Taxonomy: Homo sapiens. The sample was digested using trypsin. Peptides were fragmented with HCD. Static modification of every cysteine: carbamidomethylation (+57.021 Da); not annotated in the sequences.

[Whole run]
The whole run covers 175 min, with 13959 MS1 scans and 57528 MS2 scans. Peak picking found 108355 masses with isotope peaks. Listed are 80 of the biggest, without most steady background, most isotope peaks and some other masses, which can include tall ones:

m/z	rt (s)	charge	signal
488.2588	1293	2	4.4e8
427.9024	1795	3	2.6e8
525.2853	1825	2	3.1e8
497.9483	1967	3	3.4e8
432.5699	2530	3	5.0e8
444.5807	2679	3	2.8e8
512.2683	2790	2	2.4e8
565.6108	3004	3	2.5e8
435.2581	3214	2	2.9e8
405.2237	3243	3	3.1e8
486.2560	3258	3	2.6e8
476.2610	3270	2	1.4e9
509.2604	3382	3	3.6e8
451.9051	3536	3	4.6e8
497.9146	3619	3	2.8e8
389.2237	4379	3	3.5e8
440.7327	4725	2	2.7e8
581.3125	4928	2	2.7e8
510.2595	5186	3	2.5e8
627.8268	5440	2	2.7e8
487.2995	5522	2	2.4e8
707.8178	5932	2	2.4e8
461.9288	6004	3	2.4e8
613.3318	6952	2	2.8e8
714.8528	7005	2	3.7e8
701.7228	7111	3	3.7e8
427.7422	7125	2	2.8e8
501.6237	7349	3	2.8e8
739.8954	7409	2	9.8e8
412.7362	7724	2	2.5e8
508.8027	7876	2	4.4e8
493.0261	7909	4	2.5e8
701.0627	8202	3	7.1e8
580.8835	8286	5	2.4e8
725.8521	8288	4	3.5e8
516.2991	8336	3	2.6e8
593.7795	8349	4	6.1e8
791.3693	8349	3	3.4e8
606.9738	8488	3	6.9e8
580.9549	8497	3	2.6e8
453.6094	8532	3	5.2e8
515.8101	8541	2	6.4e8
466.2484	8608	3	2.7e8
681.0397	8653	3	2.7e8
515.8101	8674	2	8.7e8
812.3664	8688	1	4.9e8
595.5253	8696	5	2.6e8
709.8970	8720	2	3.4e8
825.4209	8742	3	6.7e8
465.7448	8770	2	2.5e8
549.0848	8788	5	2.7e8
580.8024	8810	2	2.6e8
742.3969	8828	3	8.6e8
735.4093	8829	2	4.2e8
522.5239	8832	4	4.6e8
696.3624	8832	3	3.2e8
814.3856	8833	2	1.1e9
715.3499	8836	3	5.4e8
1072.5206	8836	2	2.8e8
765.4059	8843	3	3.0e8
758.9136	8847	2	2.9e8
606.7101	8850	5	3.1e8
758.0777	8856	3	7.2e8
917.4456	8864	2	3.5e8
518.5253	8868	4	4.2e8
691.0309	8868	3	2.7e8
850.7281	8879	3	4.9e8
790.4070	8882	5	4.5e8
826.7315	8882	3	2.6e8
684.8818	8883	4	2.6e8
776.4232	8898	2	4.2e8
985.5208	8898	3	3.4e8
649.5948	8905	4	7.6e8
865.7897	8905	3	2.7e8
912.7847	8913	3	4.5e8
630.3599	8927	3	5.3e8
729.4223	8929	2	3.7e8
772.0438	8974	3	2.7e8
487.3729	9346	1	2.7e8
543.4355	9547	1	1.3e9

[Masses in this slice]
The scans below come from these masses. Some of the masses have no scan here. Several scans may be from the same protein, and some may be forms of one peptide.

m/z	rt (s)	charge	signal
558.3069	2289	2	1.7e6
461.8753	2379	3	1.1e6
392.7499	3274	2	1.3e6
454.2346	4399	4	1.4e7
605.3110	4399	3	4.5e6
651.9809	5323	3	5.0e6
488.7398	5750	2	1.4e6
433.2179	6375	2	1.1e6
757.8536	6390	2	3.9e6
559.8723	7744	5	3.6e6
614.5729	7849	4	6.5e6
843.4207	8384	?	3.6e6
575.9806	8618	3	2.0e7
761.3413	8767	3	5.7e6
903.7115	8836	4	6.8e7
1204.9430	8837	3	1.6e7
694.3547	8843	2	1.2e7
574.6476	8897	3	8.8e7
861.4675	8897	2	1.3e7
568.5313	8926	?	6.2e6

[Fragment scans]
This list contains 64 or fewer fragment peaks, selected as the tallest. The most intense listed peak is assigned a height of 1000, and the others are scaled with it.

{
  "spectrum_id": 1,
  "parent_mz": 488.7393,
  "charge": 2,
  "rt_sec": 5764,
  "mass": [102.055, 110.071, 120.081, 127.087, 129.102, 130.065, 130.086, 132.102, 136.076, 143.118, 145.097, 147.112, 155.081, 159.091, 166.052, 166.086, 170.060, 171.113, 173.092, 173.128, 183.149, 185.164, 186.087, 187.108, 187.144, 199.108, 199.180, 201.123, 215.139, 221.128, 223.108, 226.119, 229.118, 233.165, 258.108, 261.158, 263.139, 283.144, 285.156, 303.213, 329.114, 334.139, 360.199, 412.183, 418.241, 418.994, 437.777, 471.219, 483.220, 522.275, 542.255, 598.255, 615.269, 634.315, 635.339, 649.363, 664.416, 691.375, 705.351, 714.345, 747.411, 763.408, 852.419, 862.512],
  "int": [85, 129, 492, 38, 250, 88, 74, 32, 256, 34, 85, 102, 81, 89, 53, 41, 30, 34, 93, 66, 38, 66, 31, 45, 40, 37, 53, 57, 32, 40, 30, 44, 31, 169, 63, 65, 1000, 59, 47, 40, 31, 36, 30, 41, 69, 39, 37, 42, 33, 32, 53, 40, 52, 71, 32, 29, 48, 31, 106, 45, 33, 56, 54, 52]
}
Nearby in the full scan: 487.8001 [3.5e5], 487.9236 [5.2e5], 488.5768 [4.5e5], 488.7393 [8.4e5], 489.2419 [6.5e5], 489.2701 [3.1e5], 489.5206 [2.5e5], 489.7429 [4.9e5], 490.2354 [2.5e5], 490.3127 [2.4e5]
Fragment ions: y1 +F = 166.09 | y2 +P = 263.14 | b2 +AT = 173.09 | b7 = 615.27 | b8 +V = 714.35 | b2-H2O = 155.08 | b3-H2O = 226.12 | b5-H2O = 412.18 | b6-H2O = 483.22 | a2 = 145.10 | int AN = 186.09 | int AGE = 258.11 | int ANV = 285.16 | imm E = 102.06 | imm F = 120.08
Best match: ATAGEANVPF [medium, 65%]

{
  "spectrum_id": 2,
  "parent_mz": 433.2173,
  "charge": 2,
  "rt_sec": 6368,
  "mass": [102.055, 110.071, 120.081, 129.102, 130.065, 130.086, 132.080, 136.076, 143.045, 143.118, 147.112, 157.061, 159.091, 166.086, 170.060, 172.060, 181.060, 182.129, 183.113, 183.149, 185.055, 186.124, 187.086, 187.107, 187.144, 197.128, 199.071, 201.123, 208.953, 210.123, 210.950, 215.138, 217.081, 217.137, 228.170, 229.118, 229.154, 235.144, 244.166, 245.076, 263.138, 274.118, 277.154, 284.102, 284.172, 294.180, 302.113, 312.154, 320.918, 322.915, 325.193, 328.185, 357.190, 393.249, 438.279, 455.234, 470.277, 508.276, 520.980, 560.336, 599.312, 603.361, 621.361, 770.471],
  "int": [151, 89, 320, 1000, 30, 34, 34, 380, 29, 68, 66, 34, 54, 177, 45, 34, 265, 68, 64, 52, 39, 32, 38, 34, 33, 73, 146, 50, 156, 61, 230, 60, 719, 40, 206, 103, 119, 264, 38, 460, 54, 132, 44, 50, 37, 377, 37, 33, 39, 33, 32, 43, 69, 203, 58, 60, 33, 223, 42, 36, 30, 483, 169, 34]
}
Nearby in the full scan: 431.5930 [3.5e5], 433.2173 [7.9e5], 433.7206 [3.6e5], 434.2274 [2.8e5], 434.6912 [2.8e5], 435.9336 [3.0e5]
Fragment ions: y1 +F = 166.09 | y2 +K = 294.18 | y3 +V = 393.25 | y4 +D = 508.28 | y5 +I = 621.36 | b2 +DE = 245.08 | y2-NH3 = 277.15 | a2 = 217.08 | int IDV = 328.19 | imm E = 102.06 | imm F = 120.08
Best match: DEIDVKF [high, 99%]

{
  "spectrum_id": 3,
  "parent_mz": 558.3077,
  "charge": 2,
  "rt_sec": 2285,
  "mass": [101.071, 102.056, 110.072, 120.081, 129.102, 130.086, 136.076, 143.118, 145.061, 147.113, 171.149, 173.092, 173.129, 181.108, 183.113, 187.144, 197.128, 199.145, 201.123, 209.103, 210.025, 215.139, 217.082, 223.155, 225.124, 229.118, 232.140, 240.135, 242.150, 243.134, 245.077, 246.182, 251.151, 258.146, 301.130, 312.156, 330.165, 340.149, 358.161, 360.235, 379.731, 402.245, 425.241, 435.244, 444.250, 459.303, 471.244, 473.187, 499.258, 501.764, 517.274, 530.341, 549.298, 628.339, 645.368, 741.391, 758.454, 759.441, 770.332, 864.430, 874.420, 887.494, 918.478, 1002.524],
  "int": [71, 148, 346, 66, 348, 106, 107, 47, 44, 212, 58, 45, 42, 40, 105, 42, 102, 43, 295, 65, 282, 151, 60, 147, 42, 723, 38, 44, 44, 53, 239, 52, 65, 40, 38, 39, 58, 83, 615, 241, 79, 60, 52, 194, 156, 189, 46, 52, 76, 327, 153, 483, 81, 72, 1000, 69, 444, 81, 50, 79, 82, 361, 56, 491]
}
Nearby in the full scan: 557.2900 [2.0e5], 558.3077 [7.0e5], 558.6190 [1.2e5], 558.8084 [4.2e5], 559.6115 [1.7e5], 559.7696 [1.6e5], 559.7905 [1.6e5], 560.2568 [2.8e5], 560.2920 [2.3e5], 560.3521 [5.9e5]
Fragment ions: y1 +K = 147.11 | y3 +GR = 360.24 | y4 +V = 459.30 | y5 +A = 530.34 | y6 +D = 645.37 | y7 +I = 758.45 | y7++ = 379.73 | y8 +E = 887.49 | y8++ = 444.25 | y9 +D = 1002.52 | y9++ = 501.76 | b2 +ID = 229.12 | b3 +E = 358.16 | b4 +I = 471.24 | y1-H2O = 129.10 | y1-NH3 = 130.09 | y6-NH3 = 628.34 | y8-H2O++ = 435.24 | b3-H2O = 340.15 | a2 = 201.12 | a3 = 330.17 | prec-H2O++ = 549.30 | int EI-CO = 215.14 | int DE-CO = 217.08 | int EI-H2O = 225.12 | int EI = 243.13 | int DE = 245.08 | int DEID = 473.19 | imm E = 102.06
Best match: IDEIDAVGRK [high, 99%]

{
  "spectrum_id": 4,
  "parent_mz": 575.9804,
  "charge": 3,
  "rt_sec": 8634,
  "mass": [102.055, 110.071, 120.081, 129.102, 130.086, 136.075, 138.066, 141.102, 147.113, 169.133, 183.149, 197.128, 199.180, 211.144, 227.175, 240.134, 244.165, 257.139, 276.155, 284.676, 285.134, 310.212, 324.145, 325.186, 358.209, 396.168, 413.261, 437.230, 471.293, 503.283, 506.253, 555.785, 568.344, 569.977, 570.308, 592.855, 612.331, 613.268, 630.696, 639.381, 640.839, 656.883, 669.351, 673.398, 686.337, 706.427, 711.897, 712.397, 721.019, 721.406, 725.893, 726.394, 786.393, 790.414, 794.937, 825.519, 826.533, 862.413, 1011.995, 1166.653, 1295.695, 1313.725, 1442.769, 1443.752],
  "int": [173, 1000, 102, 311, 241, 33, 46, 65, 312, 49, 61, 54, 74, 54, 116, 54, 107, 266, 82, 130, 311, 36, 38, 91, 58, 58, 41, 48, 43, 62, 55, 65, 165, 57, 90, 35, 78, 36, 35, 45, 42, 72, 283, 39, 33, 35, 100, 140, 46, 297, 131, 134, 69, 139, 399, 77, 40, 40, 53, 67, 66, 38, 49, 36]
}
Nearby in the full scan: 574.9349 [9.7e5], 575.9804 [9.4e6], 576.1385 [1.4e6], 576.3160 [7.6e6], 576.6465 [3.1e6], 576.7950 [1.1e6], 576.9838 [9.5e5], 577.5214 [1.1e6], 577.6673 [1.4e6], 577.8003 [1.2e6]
Fragment ions: y1 +K = 147.11 | y2 +E = 276.16 | y5 +GGL = 503.28 | y11++ = 592.86 | y12++ +Q = 656.88 | y13++ +E = 721.41 | y14++ +F = 794.94 | b2 +HF = 285.13 | b5 +EQA = 613.27 | b8++ +IER = 506.25 | b9++ +V = 555.79 | b10++ +I = 612.33 | b11++ +G = 640.84 | b12++ +G = 669.35 | b13++ +L = 725.89 | b14++ +E = 790.41 | y1-H2O = 129.10 | y1-NH3 = 130.09 | y13-H2O++ = 712.40 | b3-H2O = 396.17 | a2 = 257.14 | prec-H2O+++ = 569.98 | prec-NH3+++ = 570.31 | imm E = 102.06 | imm H = 110.07 | imm F = 120.08 | b13++ isotope = 726.39
Best match: HFEQAIERVIGGLEK [high, 99%]

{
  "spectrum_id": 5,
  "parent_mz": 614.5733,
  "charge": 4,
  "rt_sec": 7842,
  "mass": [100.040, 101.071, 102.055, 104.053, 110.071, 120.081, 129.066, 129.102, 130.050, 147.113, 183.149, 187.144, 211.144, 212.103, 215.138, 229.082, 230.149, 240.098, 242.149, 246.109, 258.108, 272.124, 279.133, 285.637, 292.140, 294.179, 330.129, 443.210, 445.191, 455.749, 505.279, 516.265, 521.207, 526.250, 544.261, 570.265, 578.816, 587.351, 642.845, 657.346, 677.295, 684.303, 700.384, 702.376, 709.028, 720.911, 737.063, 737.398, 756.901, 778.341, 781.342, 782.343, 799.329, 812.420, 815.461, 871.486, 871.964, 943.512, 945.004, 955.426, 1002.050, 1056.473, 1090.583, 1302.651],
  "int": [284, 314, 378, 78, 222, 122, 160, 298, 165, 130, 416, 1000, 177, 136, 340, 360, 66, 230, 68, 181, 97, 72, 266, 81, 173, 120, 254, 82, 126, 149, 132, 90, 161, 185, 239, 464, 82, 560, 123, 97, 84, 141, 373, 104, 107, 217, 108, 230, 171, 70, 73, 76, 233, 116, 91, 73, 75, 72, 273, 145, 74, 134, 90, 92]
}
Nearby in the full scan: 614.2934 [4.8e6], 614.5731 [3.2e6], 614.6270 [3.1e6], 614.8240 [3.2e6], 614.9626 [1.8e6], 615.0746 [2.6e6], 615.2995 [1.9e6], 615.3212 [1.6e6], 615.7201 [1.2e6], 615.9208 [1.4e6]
Fragment ions: y1 +K = 147.11 | y5 = 587.35 | y5++ = 294.18 | y6 +D = 702.38 | y7 +I = 815.46 | y8 +Q = 943.51 | y9 +F = 1090.58 | y16++ = 945.00 | y18+++ +PI = 700.38 | b1 +(+42.01)-G = 100.04 | b2 +E = 229.08 | y1-H2O = 129.10 | imm Q = 101.07 | imm E = 102.06 | imm H = 110.07 | imm F = 120.08
Best match: (+42.01)-GEQPIFSTRAHVFQIDPNTKK [high, 99%]

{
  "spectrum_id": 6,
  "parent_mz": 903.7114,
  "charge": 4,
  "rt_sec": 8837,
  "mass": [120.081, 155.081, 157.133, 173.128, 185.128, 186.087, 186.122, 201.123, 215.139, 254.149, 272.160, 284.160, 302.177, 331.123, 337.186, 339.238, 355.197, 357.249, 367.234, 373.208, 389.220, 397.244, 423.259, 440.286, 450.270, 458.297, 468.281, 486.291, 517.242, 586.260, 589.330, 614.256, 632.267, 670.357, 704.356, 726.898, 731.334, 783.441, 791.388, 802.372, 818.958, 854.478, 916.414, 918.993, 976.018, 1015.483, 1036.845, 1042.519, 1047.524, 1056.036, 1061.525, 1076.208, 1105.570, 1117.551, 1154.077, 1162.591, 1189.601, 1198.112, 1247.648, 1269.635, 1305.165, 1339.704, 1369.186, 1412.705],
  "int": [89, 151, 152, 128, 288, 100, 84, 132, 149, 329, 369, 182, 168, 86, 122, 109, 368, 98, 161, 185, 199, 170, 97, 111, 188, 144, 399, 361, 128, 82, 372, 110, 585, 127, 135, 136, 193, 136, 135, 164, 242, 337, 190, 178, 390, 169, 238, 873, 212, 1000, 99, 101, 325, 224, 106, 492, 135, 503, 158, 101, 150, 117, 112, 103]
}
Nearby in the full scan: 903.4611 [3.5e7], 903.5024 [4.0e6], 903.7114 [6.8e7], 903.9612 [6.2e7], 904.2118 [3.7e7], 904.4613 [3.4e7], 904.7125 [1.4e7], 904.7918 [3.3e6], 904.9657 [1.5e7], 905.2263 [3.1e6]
Fragment ions: y5 = 589.33 | y6 +D = 704.36 | y7 +S = 791.39 | y12 = 1339.70 | y12++ = 670.36 | y13++ +I = 726.90 | y14++ +L = 783.44 | y15++ +A = 818.96 | y16++ +A = 854.48 | y17++ +E = 918.99 | y18++ +N = 976.02 | y19++ +C = 1056.04 | y20++ +V = 1105.57 | y21++ +N = 1162.59 | y22++ +A = 1198.11 | y23++ +V = 1247.65 | y24++ +D = 1305.17 | y26++ +GA = 1369.19 | y27++ +S = 1412.71 | y30+++ +PGF = 1042.52 | y31+++ +T = 1076.21 | b2 +LA = 185.13 | b3 +S = 272.16 | b5 +LT = 486.29 | b12 = 1117.55 | y19-NH3++ = 1047.52 | y21-NH3++ = 1154.08 | y22-NH3++ = 1189.60 | b3-H2O = 254.15 | b4-H2O = 367.23 | b5-H2O = 468.28 | b14-H2O = 1269.64 | a2 = 157.13 | a5 = 458.30 | int PG = 155.08 | int SL-CO = 173.13 | int AN = 186.09 | int SL = 201.12 | int LT = 215.14 | int SGAD = 331.12 | int ASLT = 373.21 | int PGFSGA = 517.24 | imm F = 120.08
Best match: LASLTPGFSGADVANVCNEAALIAARHLSDSINQK via the M+1 peak [high, 99%]

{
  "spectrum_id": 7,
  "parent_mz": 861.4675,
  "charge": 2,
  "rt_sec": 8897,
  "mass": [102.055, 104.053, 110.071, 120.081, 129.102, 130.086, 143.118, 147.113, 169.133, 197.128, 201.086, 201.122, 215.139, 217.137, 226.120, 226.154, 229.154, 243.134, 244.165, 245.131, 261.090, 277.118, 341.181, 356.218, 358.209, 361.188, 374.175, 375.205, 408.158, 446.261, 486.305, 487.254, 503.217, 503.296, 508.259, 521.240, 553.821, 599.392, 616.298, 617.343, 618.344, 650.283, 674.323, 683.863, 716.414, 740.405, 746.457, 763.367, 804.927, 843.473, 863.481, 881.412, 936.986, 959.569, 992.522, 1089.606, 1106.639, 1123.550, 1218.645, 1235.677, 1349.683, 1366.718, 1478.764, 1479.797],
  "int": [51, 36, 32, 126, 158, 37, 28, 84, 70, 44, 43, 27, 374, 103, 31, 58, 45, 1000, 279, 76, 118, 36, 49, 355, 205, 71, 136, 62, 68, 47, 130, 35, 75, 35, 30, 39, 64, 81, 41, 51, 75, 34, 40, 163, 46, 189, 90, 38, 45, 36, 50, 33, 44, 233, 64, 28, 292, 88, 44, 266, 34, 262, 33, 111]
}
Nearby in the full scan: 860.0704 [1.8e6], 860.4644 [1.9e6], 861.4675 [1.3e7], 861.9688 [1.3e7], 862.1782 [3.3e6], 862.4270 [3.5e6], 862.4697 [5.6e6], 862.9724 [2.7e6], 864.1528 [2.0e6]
Fragment ions: y1 +K = 147.11 | y2 +P = 244.17 | y3 +N = 358.21 | y4 +K = 486.31 | y5 +L = 599.39 | y6 +F = 746.46 | y8 +VN = 959.57 | y9 +F = 1106.64 | y9++ = 553.82 | y10 +E = 1235.68 | y10++ = 618.34 | y11 +M = 1366.72 | y11++ = 683.86 | y12 +I = 1479.80 | y12++ = 740.41 | y13++ +E = 804.93 | b2 +LE = 243.13 | b3 +I = 356.22 | b4 +M = 487.25 | b5 +E = 616.30 | b6 +F = 763.37 | b9 +VNF = 1123.55 | b12 +LKN = 1478.76 | y1-H2O = 129.10 | y1-NH3 = 130.09 | y2-H2O = 226.15 | y3-NH3 = 341.18 | y7-NH3 = 843.47 | y9-NH3 = 1089.61 | y11-NH3 = 1349.68 | a2 = 215.14 | int IM-CO = 217.14 | int IM = 245.13 | int ME = 261.09 | int EF = 277.12 | int FVN = 361.19 | int EIM = 374.18 | int NFL = 375.21 | int MEF = 408.16 | int EIME = 503.22 | int NFLK = 503.30 | int FVNF = 508.26 | int IMEF = 521.24 | imm E = 102.06 | imm M = 104.05 | imm F = 120.08
Best match: LEIMEFVNFLKNPK [high, 99%]

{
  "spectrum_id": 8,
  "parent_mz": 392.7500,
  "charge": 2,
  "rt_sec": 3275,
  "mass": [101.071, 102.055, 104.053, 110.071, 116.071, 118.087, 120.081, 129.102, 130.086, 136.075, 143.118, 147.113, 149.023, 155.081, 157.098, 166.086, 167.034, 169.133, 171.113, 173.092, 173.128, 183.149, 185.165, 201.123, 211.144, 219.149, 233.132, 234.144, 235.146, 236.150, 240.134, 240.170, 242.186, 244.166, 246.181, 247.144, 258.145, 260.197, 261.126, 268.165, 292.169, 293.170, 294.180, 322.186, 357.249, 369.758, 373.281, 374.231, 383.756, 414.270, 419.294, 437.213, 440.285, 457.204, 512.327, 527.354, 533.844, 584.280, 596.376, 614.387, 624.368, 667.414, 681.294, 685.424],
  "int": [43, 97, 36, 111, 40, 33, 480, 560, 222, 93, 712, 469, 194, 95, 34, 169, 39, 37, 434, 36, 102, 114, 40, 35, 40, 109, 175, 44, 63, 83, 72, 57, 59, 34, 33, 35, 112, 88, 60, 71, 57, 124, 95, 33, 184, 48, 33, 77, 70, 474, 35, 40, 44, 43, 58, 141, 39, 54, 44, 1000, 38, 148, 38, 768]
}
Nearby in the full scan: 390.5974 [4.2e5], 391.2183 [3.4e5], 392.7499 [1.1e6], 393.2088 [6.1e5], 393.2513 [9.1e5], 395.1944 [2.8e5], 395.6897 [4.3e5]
Fragment ions: y1 +K = 147.11 | y2 +I = 260.20 | y3 +P = 357.25 | y4 +G = 414.27 | y5 +L = 527.35 | y6 +S = 614.39 | y7 +A = 685.42 | b2 +VA = 171.11 | b3 +S = 258.15 | y1-H2O = 129.10 | y1-NH3 = 130.09 | y2-H2O = 242.19 | y6-H2O = 596.38 | y7-H2O = 667.41 | b3-H2O = 240.13 | a2 = 143.12 | int GP = 155.08 | int SL-CO = 173.13 | int PI-CO = 183.15 | int SL = 201.12 | int PI = 211.14 | int LGP = 268.17
Best match: VASLGPIK [high, 99%]

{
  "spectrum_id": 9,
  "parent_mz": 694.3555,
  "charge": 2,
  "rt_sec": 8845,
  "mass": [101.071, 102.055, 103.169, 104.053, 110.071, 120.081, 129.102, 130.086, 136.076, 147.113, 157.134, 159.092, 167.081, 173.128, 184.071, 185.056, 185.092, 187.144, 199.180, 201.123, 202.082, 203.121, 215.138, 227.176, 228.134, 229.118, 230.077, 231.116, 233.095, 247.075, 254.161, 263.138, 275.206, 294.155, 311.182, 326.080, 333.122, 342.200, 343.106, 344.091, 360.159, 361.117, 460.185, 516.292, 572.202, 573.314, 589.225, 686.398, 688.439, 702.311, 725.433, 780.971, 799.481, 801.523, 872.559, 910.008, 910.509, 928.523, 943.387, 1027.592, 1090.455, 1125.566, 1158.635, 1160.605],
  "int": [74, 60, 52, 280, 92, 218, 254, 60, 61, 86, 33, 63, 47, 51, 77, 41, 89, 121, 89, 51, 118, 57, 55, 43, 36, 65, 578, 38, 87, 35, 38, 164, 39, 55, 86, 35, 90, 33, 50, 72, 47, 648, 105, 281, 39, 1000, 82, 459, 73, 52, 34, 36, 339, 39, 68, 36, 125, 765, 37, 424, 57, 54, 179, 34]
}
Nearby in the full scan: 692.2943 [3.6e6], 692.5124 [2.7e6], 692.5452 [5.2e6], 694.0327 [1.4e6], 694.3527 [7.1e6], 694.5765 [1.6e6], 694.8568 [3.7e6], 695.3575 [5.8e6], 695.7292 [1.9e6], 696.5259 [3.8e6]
Fragment ions: y2 +PF = 263.14 | y4 +PR = 516.29 | y5 +G = 573.31 | y6 +L = 686.40 | y7 +L = 799.48 | y8 +E = 928.52 | y9 +V = 1027.59 | y10 +M = 1158.64 | b2 +ND = 230.08 | b3 +M = 361.12 | b4 +V = 460.19 | b5 +E = 589.23 | b6 +L = 702.31 | b10 = 1125.57 | y8-H2O = 910.51 | b3-H2O = 343.11 | b3-NH3 = 344.09 | b5-NH3 = 572.20 | a2 = 202.08 | a3 = 333.12 | int LL-CO = 199.18 | int VE-CO = 201.12 | int MV-CO = 203.12 | int LL = 227.18 | int VE = 229.12 | int MV = 231.12 | int DM = 247.08 | int PR = 254.16 | int GPR = 311.18 | int VEL = 342.20 | int MVE = 360.16 | imm E = 102.06 | imm M = 104.05 | imm F = 120.08
Best match: NDMVELLGPRPF [high, 99%]

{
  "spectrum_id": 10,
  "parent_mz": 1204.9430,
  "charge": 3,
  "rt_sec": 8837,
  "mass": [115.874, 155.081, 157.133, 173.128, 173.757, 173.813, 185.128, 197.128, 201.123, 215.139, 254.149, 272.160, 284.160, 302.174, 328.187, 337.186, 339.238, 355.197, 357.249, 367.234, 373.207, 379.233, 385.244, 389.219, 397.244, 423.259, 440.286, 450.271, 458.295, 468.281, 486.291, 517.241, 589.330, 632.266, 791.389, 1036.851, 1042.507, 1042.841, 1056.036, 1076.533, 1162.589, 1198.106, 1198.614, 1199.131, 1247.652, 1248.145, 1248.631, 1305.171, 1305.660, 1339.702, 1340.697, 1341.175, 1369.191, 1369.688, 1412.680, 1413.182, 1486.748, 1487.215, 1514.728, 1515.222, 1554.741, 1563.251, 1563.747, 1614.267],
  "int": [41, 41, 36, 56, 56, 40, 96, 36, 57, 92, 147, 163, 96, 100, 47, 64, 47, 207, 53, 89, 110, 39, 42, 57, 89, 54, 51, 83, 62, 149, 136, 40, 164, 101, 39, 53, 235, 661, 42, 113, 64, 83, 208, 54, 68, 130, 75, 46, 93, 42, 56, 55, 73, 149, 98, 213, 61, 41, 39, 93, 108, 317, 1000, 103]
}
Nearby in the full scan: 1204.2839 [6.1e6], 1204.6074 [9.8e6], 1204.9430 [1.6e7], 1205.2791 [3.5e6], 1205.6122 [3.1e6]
Fragment ions: y3 +NQK = 389.22 | y5 +SI = 589.33 | y7 +SD = 791.39 | y12 = 1339.70 | y19++ = 1056.04 | y22++ +AN(+0.98)V = 1198.61 | y23++ +V = 1248.15 | y24++ +D = 1305.66 | y25++ +A = 1341.18 | y26++ +G = 1369.69 | y27++ +S = 1413.18 | y28++ +F = 1486.75 | y29++ +G = 1515.22 | y30++ +P = 1563.75 | y31++ +T = 1614.27 | b2 +LA = 185.13 | b3 +S = 272.16 | b4 +L = 385.24 | b5 +T = 486.29 | y30-H2O++ = 1554.74 | b3-H2O = 254.15 | b4-H2O = 367.23 | b5-H2O = 468.28 | a2 = 157.13 | a4 = 357.25 | a5 = 458.30 | int PG = 155.08 | int SL-CO = 173.13 | int LT-H2O = 197.13 | int SL = 201.12 | int LT = 215.14 | int ASLT = 373.21 | int PGFSGA = 517.24 | y12 isotope = 1340.70
Best match: LASLTPGFSGADVAN(+0.98)VCNEAALIAARHLSDSINQK via the M+1 peak [medium, 75%]; else LASLTPGFSGADVANVCN(+0.98)EAALIAARHLSDSINQK via the M+1 peak [very low, 5%]; else LASLTPGFSGADVANVCNEAALIAARHLSDSINQK via the M+2 peak [very low, 5%]
Deamidation and a 13C precursor both add about 1 Da.

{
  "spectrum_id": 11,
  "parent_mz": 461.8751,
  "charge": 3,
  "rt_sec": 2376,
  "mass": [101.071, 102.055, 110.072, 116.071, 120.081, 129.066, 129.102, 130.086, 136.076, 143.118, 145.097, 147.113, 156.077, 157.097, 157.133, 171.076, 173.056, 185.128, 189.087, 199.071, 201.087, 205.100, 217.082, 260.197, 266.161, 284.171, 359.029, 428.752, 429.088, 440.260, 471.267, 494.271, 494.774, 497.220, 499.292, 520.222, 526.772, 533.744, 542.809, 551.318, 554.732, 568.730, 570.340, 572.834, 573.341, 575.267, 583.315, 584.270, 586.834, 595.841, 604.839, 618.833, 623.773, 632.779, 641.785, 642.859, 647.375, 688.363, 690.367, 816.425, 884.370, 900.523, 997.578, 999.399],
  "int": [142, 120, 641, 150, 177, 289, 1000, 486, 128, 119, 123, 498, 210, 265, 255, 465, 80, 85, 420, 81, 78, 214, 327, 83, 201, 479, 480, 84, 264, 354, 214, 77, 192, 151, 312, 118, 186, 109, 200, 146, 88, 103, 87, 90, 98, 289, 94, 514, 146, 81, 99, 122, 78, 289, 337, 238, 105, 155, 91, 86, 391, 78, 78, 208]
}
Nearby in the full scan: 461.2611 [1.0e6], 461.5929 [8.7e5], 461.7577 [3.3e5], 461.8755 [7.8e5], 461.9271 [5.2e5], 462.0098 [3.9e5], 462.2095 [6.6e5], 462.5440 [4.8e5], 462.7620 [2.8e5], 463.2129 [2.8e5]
Fragment ions: y1 +K = 147.11 | y2 +H = 284.17 | y8++ = 533.74 | y9++ +T = 584.27 | y10++ +D = 641.79 | b2 +TD = 217.08 | y1-H2O = 129.10 | y1-NH3 = 130.09 | y2-H2O = 266.16 | y9-H2O++ = 575.27 | y10-H2O++ = 632.78 | b2-H2O = 199.07 | a2 = 189.09 | imm H = 110.07 | imm F = 120.08
Best match: TDTFRGFCDHK [fairly high, 95%]

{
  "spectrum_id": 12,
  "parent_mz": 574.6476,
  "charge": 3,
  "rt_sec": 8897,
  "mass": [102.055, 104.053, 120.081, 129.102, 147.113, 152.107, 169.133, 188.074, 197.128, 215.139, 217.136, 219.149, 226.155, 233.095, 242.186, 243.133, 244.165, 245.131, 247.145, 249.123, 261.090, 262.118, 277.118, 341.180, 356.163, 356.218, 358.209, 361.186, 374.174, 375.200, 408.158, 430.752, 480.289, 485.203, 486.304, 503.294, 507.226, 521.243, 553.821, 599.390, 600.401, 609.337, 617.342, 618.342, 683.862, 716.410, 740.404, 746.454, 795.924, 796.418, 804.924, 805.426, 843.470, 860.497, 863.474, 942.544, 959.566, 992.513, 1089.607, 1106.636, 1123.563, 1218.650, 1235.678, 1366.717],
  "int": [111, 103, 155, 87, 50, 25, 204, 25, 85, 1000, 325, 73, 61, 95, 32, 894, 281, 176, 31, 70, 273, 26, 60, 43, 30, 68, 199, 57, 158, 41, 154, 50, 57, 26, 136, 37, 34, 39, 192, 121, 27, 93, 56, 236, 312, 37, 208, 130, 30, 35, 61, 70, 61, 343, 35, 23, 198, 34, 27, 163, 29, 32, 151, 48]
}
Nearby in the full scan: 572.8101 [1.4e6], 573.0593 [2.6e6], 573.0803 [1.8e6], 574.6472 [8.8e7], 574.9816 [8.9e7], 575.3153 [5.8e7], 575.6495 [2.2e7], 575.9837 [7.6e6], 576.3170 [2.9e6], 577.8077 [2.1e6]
The same neutral mass as scan 7, at another charge and at about the same time. Shared peaks include scan 7's y9, y9++, y10, y10++, y11, y11++, y12++ and y13++.
Fragment ions: y1 +K = 147.11 | y2 +P = 244.17 | y3 +N = 358.21 | y4 +K = 486.30 | y5 +L = 599.39 | y6 +F = 746.45 | y7 +N = 860.50 | y7++ = 430.75 | y8 +V = 959.57 | y8++ = 480.29 | y9 +F = 1106.64 | y9++ = 553.82 | y10 +E = 1235.68 | y10++ = 618.34 | y11 +M = 1366.72 | y11++ = 683.86 | y12++ +I = 740.40 | y13++ +E = 804.92 | b2 +LE = 243.13 | b3 +I = 356.22 | y1-H2O = 129.10 | y2-H2O = 226.16 | y3-NH3 = 341.18 | y7-NH3 = 843.47 | y8-NH3 = 942.54 | y9-NH3 = 1089.61 | y10-NH3 = 1218.65 | y10-H2O++ = 609.34 | y13-H2O++ = 795.92 | y13-NH3++ = 796.42 | a2 = 215.14 | int IM-CO = 217.14 | int FV-CO = 219.15 | int ME-CO = 233.10 | int LK = 242.19 | int IM = 245.13 | int FV = 247.15 | int EF-CO = 249.12 | int ME = 261.09 | int NF = 262.12 | int EF = 277.12 | int EIM-H2O = 356.16 | int FVN = 361.19 | int EIM = 374.17 | int NFL = 375.20 | int MEF = 408.16 | int NFLK = 503.29 | int MEFV = 507.23 | int IMEF = 521.24 | imm E = 102.06 | imm M = 104.05 | imm F = 120.08 | y13++ isotope = 805.43
Best match: LEIMEFVNFLKNPK [high, 99%]

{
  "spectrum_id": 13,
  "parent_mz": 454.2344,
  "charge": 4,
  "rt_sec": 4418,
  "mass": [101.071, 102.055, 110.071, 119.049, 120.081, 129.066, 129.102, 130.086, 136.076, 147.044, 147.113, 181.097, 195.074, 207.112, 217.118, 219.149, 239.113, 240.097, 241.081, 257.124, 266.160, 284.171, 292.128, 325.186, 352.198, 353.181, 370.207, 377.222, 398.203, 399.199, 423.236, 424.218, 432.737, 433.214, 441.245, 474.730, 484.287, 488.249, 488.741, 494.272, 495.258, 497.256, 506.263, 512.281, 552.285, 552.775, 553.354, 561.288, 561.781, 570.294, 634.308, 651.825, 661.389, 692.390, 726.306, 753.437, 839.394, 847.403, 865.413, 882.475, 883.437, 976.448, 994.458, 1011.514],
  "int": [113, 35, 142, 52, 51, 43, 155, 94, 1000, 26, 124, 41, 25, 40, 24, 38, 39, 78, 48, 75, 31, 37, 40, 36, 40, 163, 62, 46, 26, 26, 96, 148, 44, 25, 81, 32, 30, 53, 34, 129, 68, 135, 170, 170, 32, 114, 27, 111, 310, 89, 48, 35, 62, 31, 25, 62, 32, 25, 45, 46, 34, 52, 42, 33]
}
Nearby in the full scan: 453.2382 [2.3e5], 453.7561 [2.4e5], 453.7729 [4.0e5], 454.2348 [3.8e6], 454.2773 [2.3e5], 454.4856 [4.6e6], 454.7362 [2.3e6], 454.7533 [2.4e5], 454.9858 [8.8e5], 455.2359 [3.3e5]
Fragment ions: y1 +K = 147.11 | y2 +H = 284.17 | y4 +RL = 553.35 | y6 +AE = 753.44 | y6++ = 377.22 | y7 +E = 882.48 | y8 +E = 1011.51 | y8++ = 506.26 | y9++ +Q = 570.29 | y10++ +Y = 651.83 | b2 +QQ = 257.12 | b3 +L = 370.21 | b4 +A = 441.25 | b5 +A = 512.28 | y1-H2O = 129.10 | y1-NH3 = 130.09 | y2-H2O = 266.16 | y7-H2O++ = 432.74 | y8-H2O++ = 497.26 | y9-H2O++ = 561.29 | y9-NH3++ = 561.78 | b2-H2O = 239.11 | b2-NH3 = 240.10 | b3-H2O = 352.20 | b3-NH3 = 353.18 | b4-H2O = 423.24 | b4-NH3 = 424.22 | b5-H2O = 494.27 | b5-NH3 = 495.26 | a1 = 101.07 | a5 = 484.29 | int YQ = 292.13 | imm E = 102.06 | imm H = 110.07 | imm Y = 136.08
Best match: QQLAAYQEEAERLHK [high, 99%]

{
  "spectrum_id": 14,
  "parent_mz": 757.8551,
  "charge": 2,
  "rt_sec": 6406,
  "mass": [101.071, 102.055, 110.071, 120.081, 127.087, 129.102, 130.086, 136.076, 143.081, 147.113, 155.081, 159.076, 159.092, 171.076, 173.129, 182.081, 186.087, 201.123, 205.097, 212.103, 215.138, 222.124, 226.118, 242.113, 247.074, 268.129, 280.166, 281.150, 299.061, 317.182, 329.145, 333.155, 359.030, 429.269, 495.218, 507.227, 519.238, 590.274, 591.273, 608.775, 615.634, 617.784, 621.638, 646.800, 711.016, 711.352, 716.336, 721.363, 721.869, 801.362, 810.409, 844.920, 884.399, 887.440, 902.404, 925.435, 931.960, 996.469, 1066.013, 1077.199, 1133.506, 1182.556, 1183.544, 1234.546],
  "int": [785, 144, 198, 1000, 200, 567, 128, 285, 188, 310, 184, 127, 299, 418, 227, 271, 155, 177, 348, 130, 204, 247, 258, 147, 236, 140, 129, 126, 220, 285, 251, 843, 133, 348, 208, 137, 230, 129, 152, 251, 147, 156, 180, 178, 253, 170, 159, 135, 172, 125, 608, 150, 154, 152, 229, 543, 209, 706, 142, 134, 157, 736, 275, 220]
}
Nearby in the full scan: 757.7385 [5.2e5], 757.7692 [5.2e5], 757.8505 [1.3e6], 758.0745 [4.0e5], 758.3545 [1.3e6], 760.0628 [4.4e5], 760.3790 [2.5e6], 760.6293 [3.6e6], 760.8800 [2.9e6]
Fragment ions: y1 +Y = 182.08 | y2 +V = 281.15 | y7 = 810.41 | y8 +D = 925.44 | y9 +A = 996.47 | y10 +W = 1182.56 | b2 +FG = 205.10 | b3 +Q = 333.16 | b4 +W = 519.24 | b5 +A = 590.27 | b10 = 1133.51 | b11 +T = 1234.55 | b11++ = 617.78 | y11-H2O++ = 646.80 | b11-H2O++ = 608.78 | int TV-CO = 173.13 | int GQ = 186.09 | int TV = 201.12 | imm Q = 101.07 | imm F = 120.08 | imm Y = 136.08 | imm W = 159.09
Best match: FGQWADSRANTVY [high, 99%]

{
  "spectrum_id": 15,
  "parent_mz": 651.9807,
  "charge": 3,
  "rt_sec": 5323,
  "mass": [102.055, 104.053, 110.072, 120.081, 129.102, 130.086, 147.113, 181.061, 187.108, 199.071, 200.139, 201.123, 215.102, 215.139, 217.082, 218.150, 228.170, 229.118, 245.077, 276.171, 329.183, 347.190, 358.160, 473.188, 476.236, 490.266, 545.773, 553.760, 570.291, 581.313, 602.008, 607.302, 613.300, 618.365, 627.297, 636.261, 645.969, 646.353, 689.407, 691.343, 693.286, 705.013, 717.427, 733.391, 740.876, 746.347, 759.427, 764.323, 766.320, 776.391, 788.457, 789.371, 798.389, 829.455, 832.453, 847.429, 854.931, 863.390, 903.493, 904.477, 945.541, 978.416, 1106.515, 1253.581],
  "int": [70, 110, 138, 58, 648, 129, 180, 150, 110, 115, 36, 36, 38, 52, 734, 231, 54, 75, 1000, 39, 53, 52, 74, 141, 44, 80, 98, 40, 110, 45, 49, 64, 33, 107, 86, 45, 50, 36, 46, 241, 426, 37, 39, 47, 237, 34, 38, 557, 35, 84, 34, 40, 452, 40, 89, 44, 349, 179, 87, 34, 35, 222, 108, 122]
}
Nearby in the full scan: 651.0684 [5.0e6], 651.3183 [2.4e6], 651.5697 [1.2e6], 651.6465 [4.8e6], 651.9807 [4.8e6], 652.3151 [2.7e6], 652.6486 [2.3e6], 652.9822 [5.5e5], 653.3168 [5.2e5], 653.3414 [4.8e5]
Fragment ions: y1 +K = 147.11 | y2 +A = 218.15 | y3 +E = 347.19 | y4 +E = 476.24 | y5 +C = 636.26 | y6 +G = 693.29 | y7 +A = 764.32 | y8 +V = 863.39 | y9 +D = 978.42 | y10 +K = 1106.52 | y10++ = 553.76 | y11 +F = 1253.58 | y11++ = 627.30 | y12++ +K = 691.34 | y13++ +V = 740.88 | y14++ +D = 798.39 | y15++ +I = 854.93 | y15+++ = 570.29 | y16+++ +E = 613.30 | b2 +DE = 245.08 | b3 +I = 358.16 | b4 +D = 473.19 | b9++ = 545.77 | y1-H2O = 129.10 | y1-NH3 = 130.09 | y2-H2O = 200.14 | y2-NH3 = 201.12 | y3-H2O = 329.18 | a2 = 217.08 | prec-NH3+++ = 645.97 | int DV-CO = 187.11 | int DV = 215.10 | int VK = 228.17 | int ID = 229.12 | int KF = 276.17 | int DVKF = 490.27 | imm E = 102.06 | imm F = 120.08
Best match: DEIDVKFKDVAGCEEAK via the M+1 peak [high, 99%]

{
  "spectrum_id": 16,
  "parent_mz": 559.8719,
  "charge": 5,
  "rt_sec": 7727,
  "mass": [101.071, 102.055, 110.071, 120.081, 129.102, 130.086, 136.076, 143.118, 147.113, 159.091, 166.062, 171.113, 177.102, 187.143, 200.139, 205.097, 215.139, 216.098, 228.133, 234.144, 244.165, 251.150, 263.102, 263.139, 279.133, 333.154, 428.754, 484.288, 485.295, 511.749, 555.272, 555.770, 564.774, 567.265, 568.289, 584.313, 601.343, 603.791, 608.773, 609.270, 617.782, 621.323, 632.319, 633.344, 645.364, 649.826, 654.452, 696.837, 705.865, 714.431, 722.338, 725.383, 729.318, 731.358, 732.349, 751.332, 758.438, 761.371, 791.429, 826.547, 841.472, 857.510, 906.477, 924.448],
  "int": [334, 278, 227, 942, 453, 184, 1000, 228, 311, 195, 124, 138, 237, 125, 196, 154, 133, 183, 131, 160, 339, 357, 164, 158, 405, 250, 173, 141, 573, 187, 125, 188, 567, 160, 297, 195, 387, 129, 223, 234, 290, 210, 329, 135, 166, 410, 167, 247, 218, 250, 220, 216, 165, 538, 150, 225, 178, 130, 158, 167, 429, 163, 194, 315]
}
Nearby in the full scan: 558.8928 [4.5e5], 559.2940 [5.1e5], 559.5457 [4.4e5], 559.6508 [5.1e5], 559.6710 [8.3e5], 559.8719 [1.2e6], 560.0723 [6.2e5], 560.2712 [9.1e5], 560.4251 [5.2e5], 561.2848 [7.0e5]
Fragment ions: y1 +K = 147.11 | y2 +S = 234.14 | y4 +HL = 484.29 | y8 = 924.45 | y10++ +GF = 564.77 | y12++ +GL = 649.83 | y13++ +Y = 731.36 | b2 +FG = 205.10 | b3 +Q = 333.15 | b11++ = 617.78 | y1-H2O = 129.10 | y1-NH3 = 130.09 | y10-H2O++ = 555.77 | b11-H2O++ = 608.77 | b11-NH3++ = 609.27 | a2 = 177.10 | int GL-CO = 143.12 | int GL = 171.11 | int NT = 216.10 | int GLG = 228.13 | int HL = 251.15 | int VY = 263.14 | imm Q = 101.07 | imm E = 102.06 | imm H = 110.07 | imm F = 120.08 | imm Y = 136.08 | imm W = 159.09
Best match: FGQWADSRANTVYGLGFSSEHHLSK via the M+1 peak [high, 99%]

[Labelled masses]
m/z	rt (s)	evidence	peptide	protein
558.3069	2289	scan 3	IDEIDAVGRK	AFG3L2
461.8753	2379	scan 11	TDTFRGFCDHK	NDUFAF7
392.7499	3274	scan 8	VASLGPIK	NDUFAF7
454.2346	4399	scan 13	QQLAAYQEEAERLHK	HOMER1
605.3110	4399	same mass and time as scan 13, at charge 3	QQLAAYQEEAERLHK	HOMER1
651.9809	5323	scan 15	DEIDVKFKDVAGCEEAK via the M+1 peak	AFG3L2
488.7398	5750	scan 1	ATAGEANVPF (uncertain)	AFG3L2, if the peptide is right
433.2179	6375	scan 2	DEIDVKF	AFG3L2
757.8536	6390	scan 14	FGQWADSRANTVY	HOMER1 (or a close relative)
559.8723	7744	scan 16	FGQWADSRANTVYGLGFSSEHHLSK via the M+1 peak	HOMER1
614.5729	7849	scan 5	(+42.01)-GEQPIFSTRAHVFQIDPNTKK	HOMER1
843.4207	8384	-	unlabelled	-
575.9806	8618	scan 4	HFEQAIERVIGGLEK	AFG3L2
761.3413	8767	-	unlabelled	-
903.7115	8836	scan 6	LASLTPGFSGADVANVCNEAALIAARHLSDSINQK via the M+1 peak	AFG3L2
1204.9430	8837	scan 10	LASLTPGFSGADVAN(+0.98)VCNEAALIAARHLSDSINQK via the M+1 peak (uncertain)	AFG3L2
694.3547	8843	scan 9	NDMVELLGPRPF	AFG3L2
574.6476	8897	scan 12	LEIMEFVNFLKNPK	AFG3L2
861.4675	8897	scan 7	LEIMEFVNFLKNPK	AFG3L2
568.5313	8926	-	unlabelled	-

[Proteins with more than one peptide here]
- Scans 2, 3, 4, 6, 7, 9, 10, 12 and 15: 7 peptides of Mitochondrial inner membrane m-AAA protease component AFG3L2 (AFG3L2, Q9Y4W6). These scans cover residues 301-331, 406-415, 509-558 and 739-750 of its 797 residues. Scan 1 may belong here too.
- Scans 5, 13, 14 and 16: 4 peptides of Homer protein homolog 1 (HOMER1, Q86YM7). These scans cover residues 2-22, 74-98 and 213-227 of its 354 residues. 1 of the peptides could also come from a close relative.
- Scans 8 and 11: 2 peptides of Protein arginine methyltransferase NDUFAF7, mitochondrial (NDUFAF7, Q7L592). These scans cover residues 308-318 and 348-355 of its 441 residues.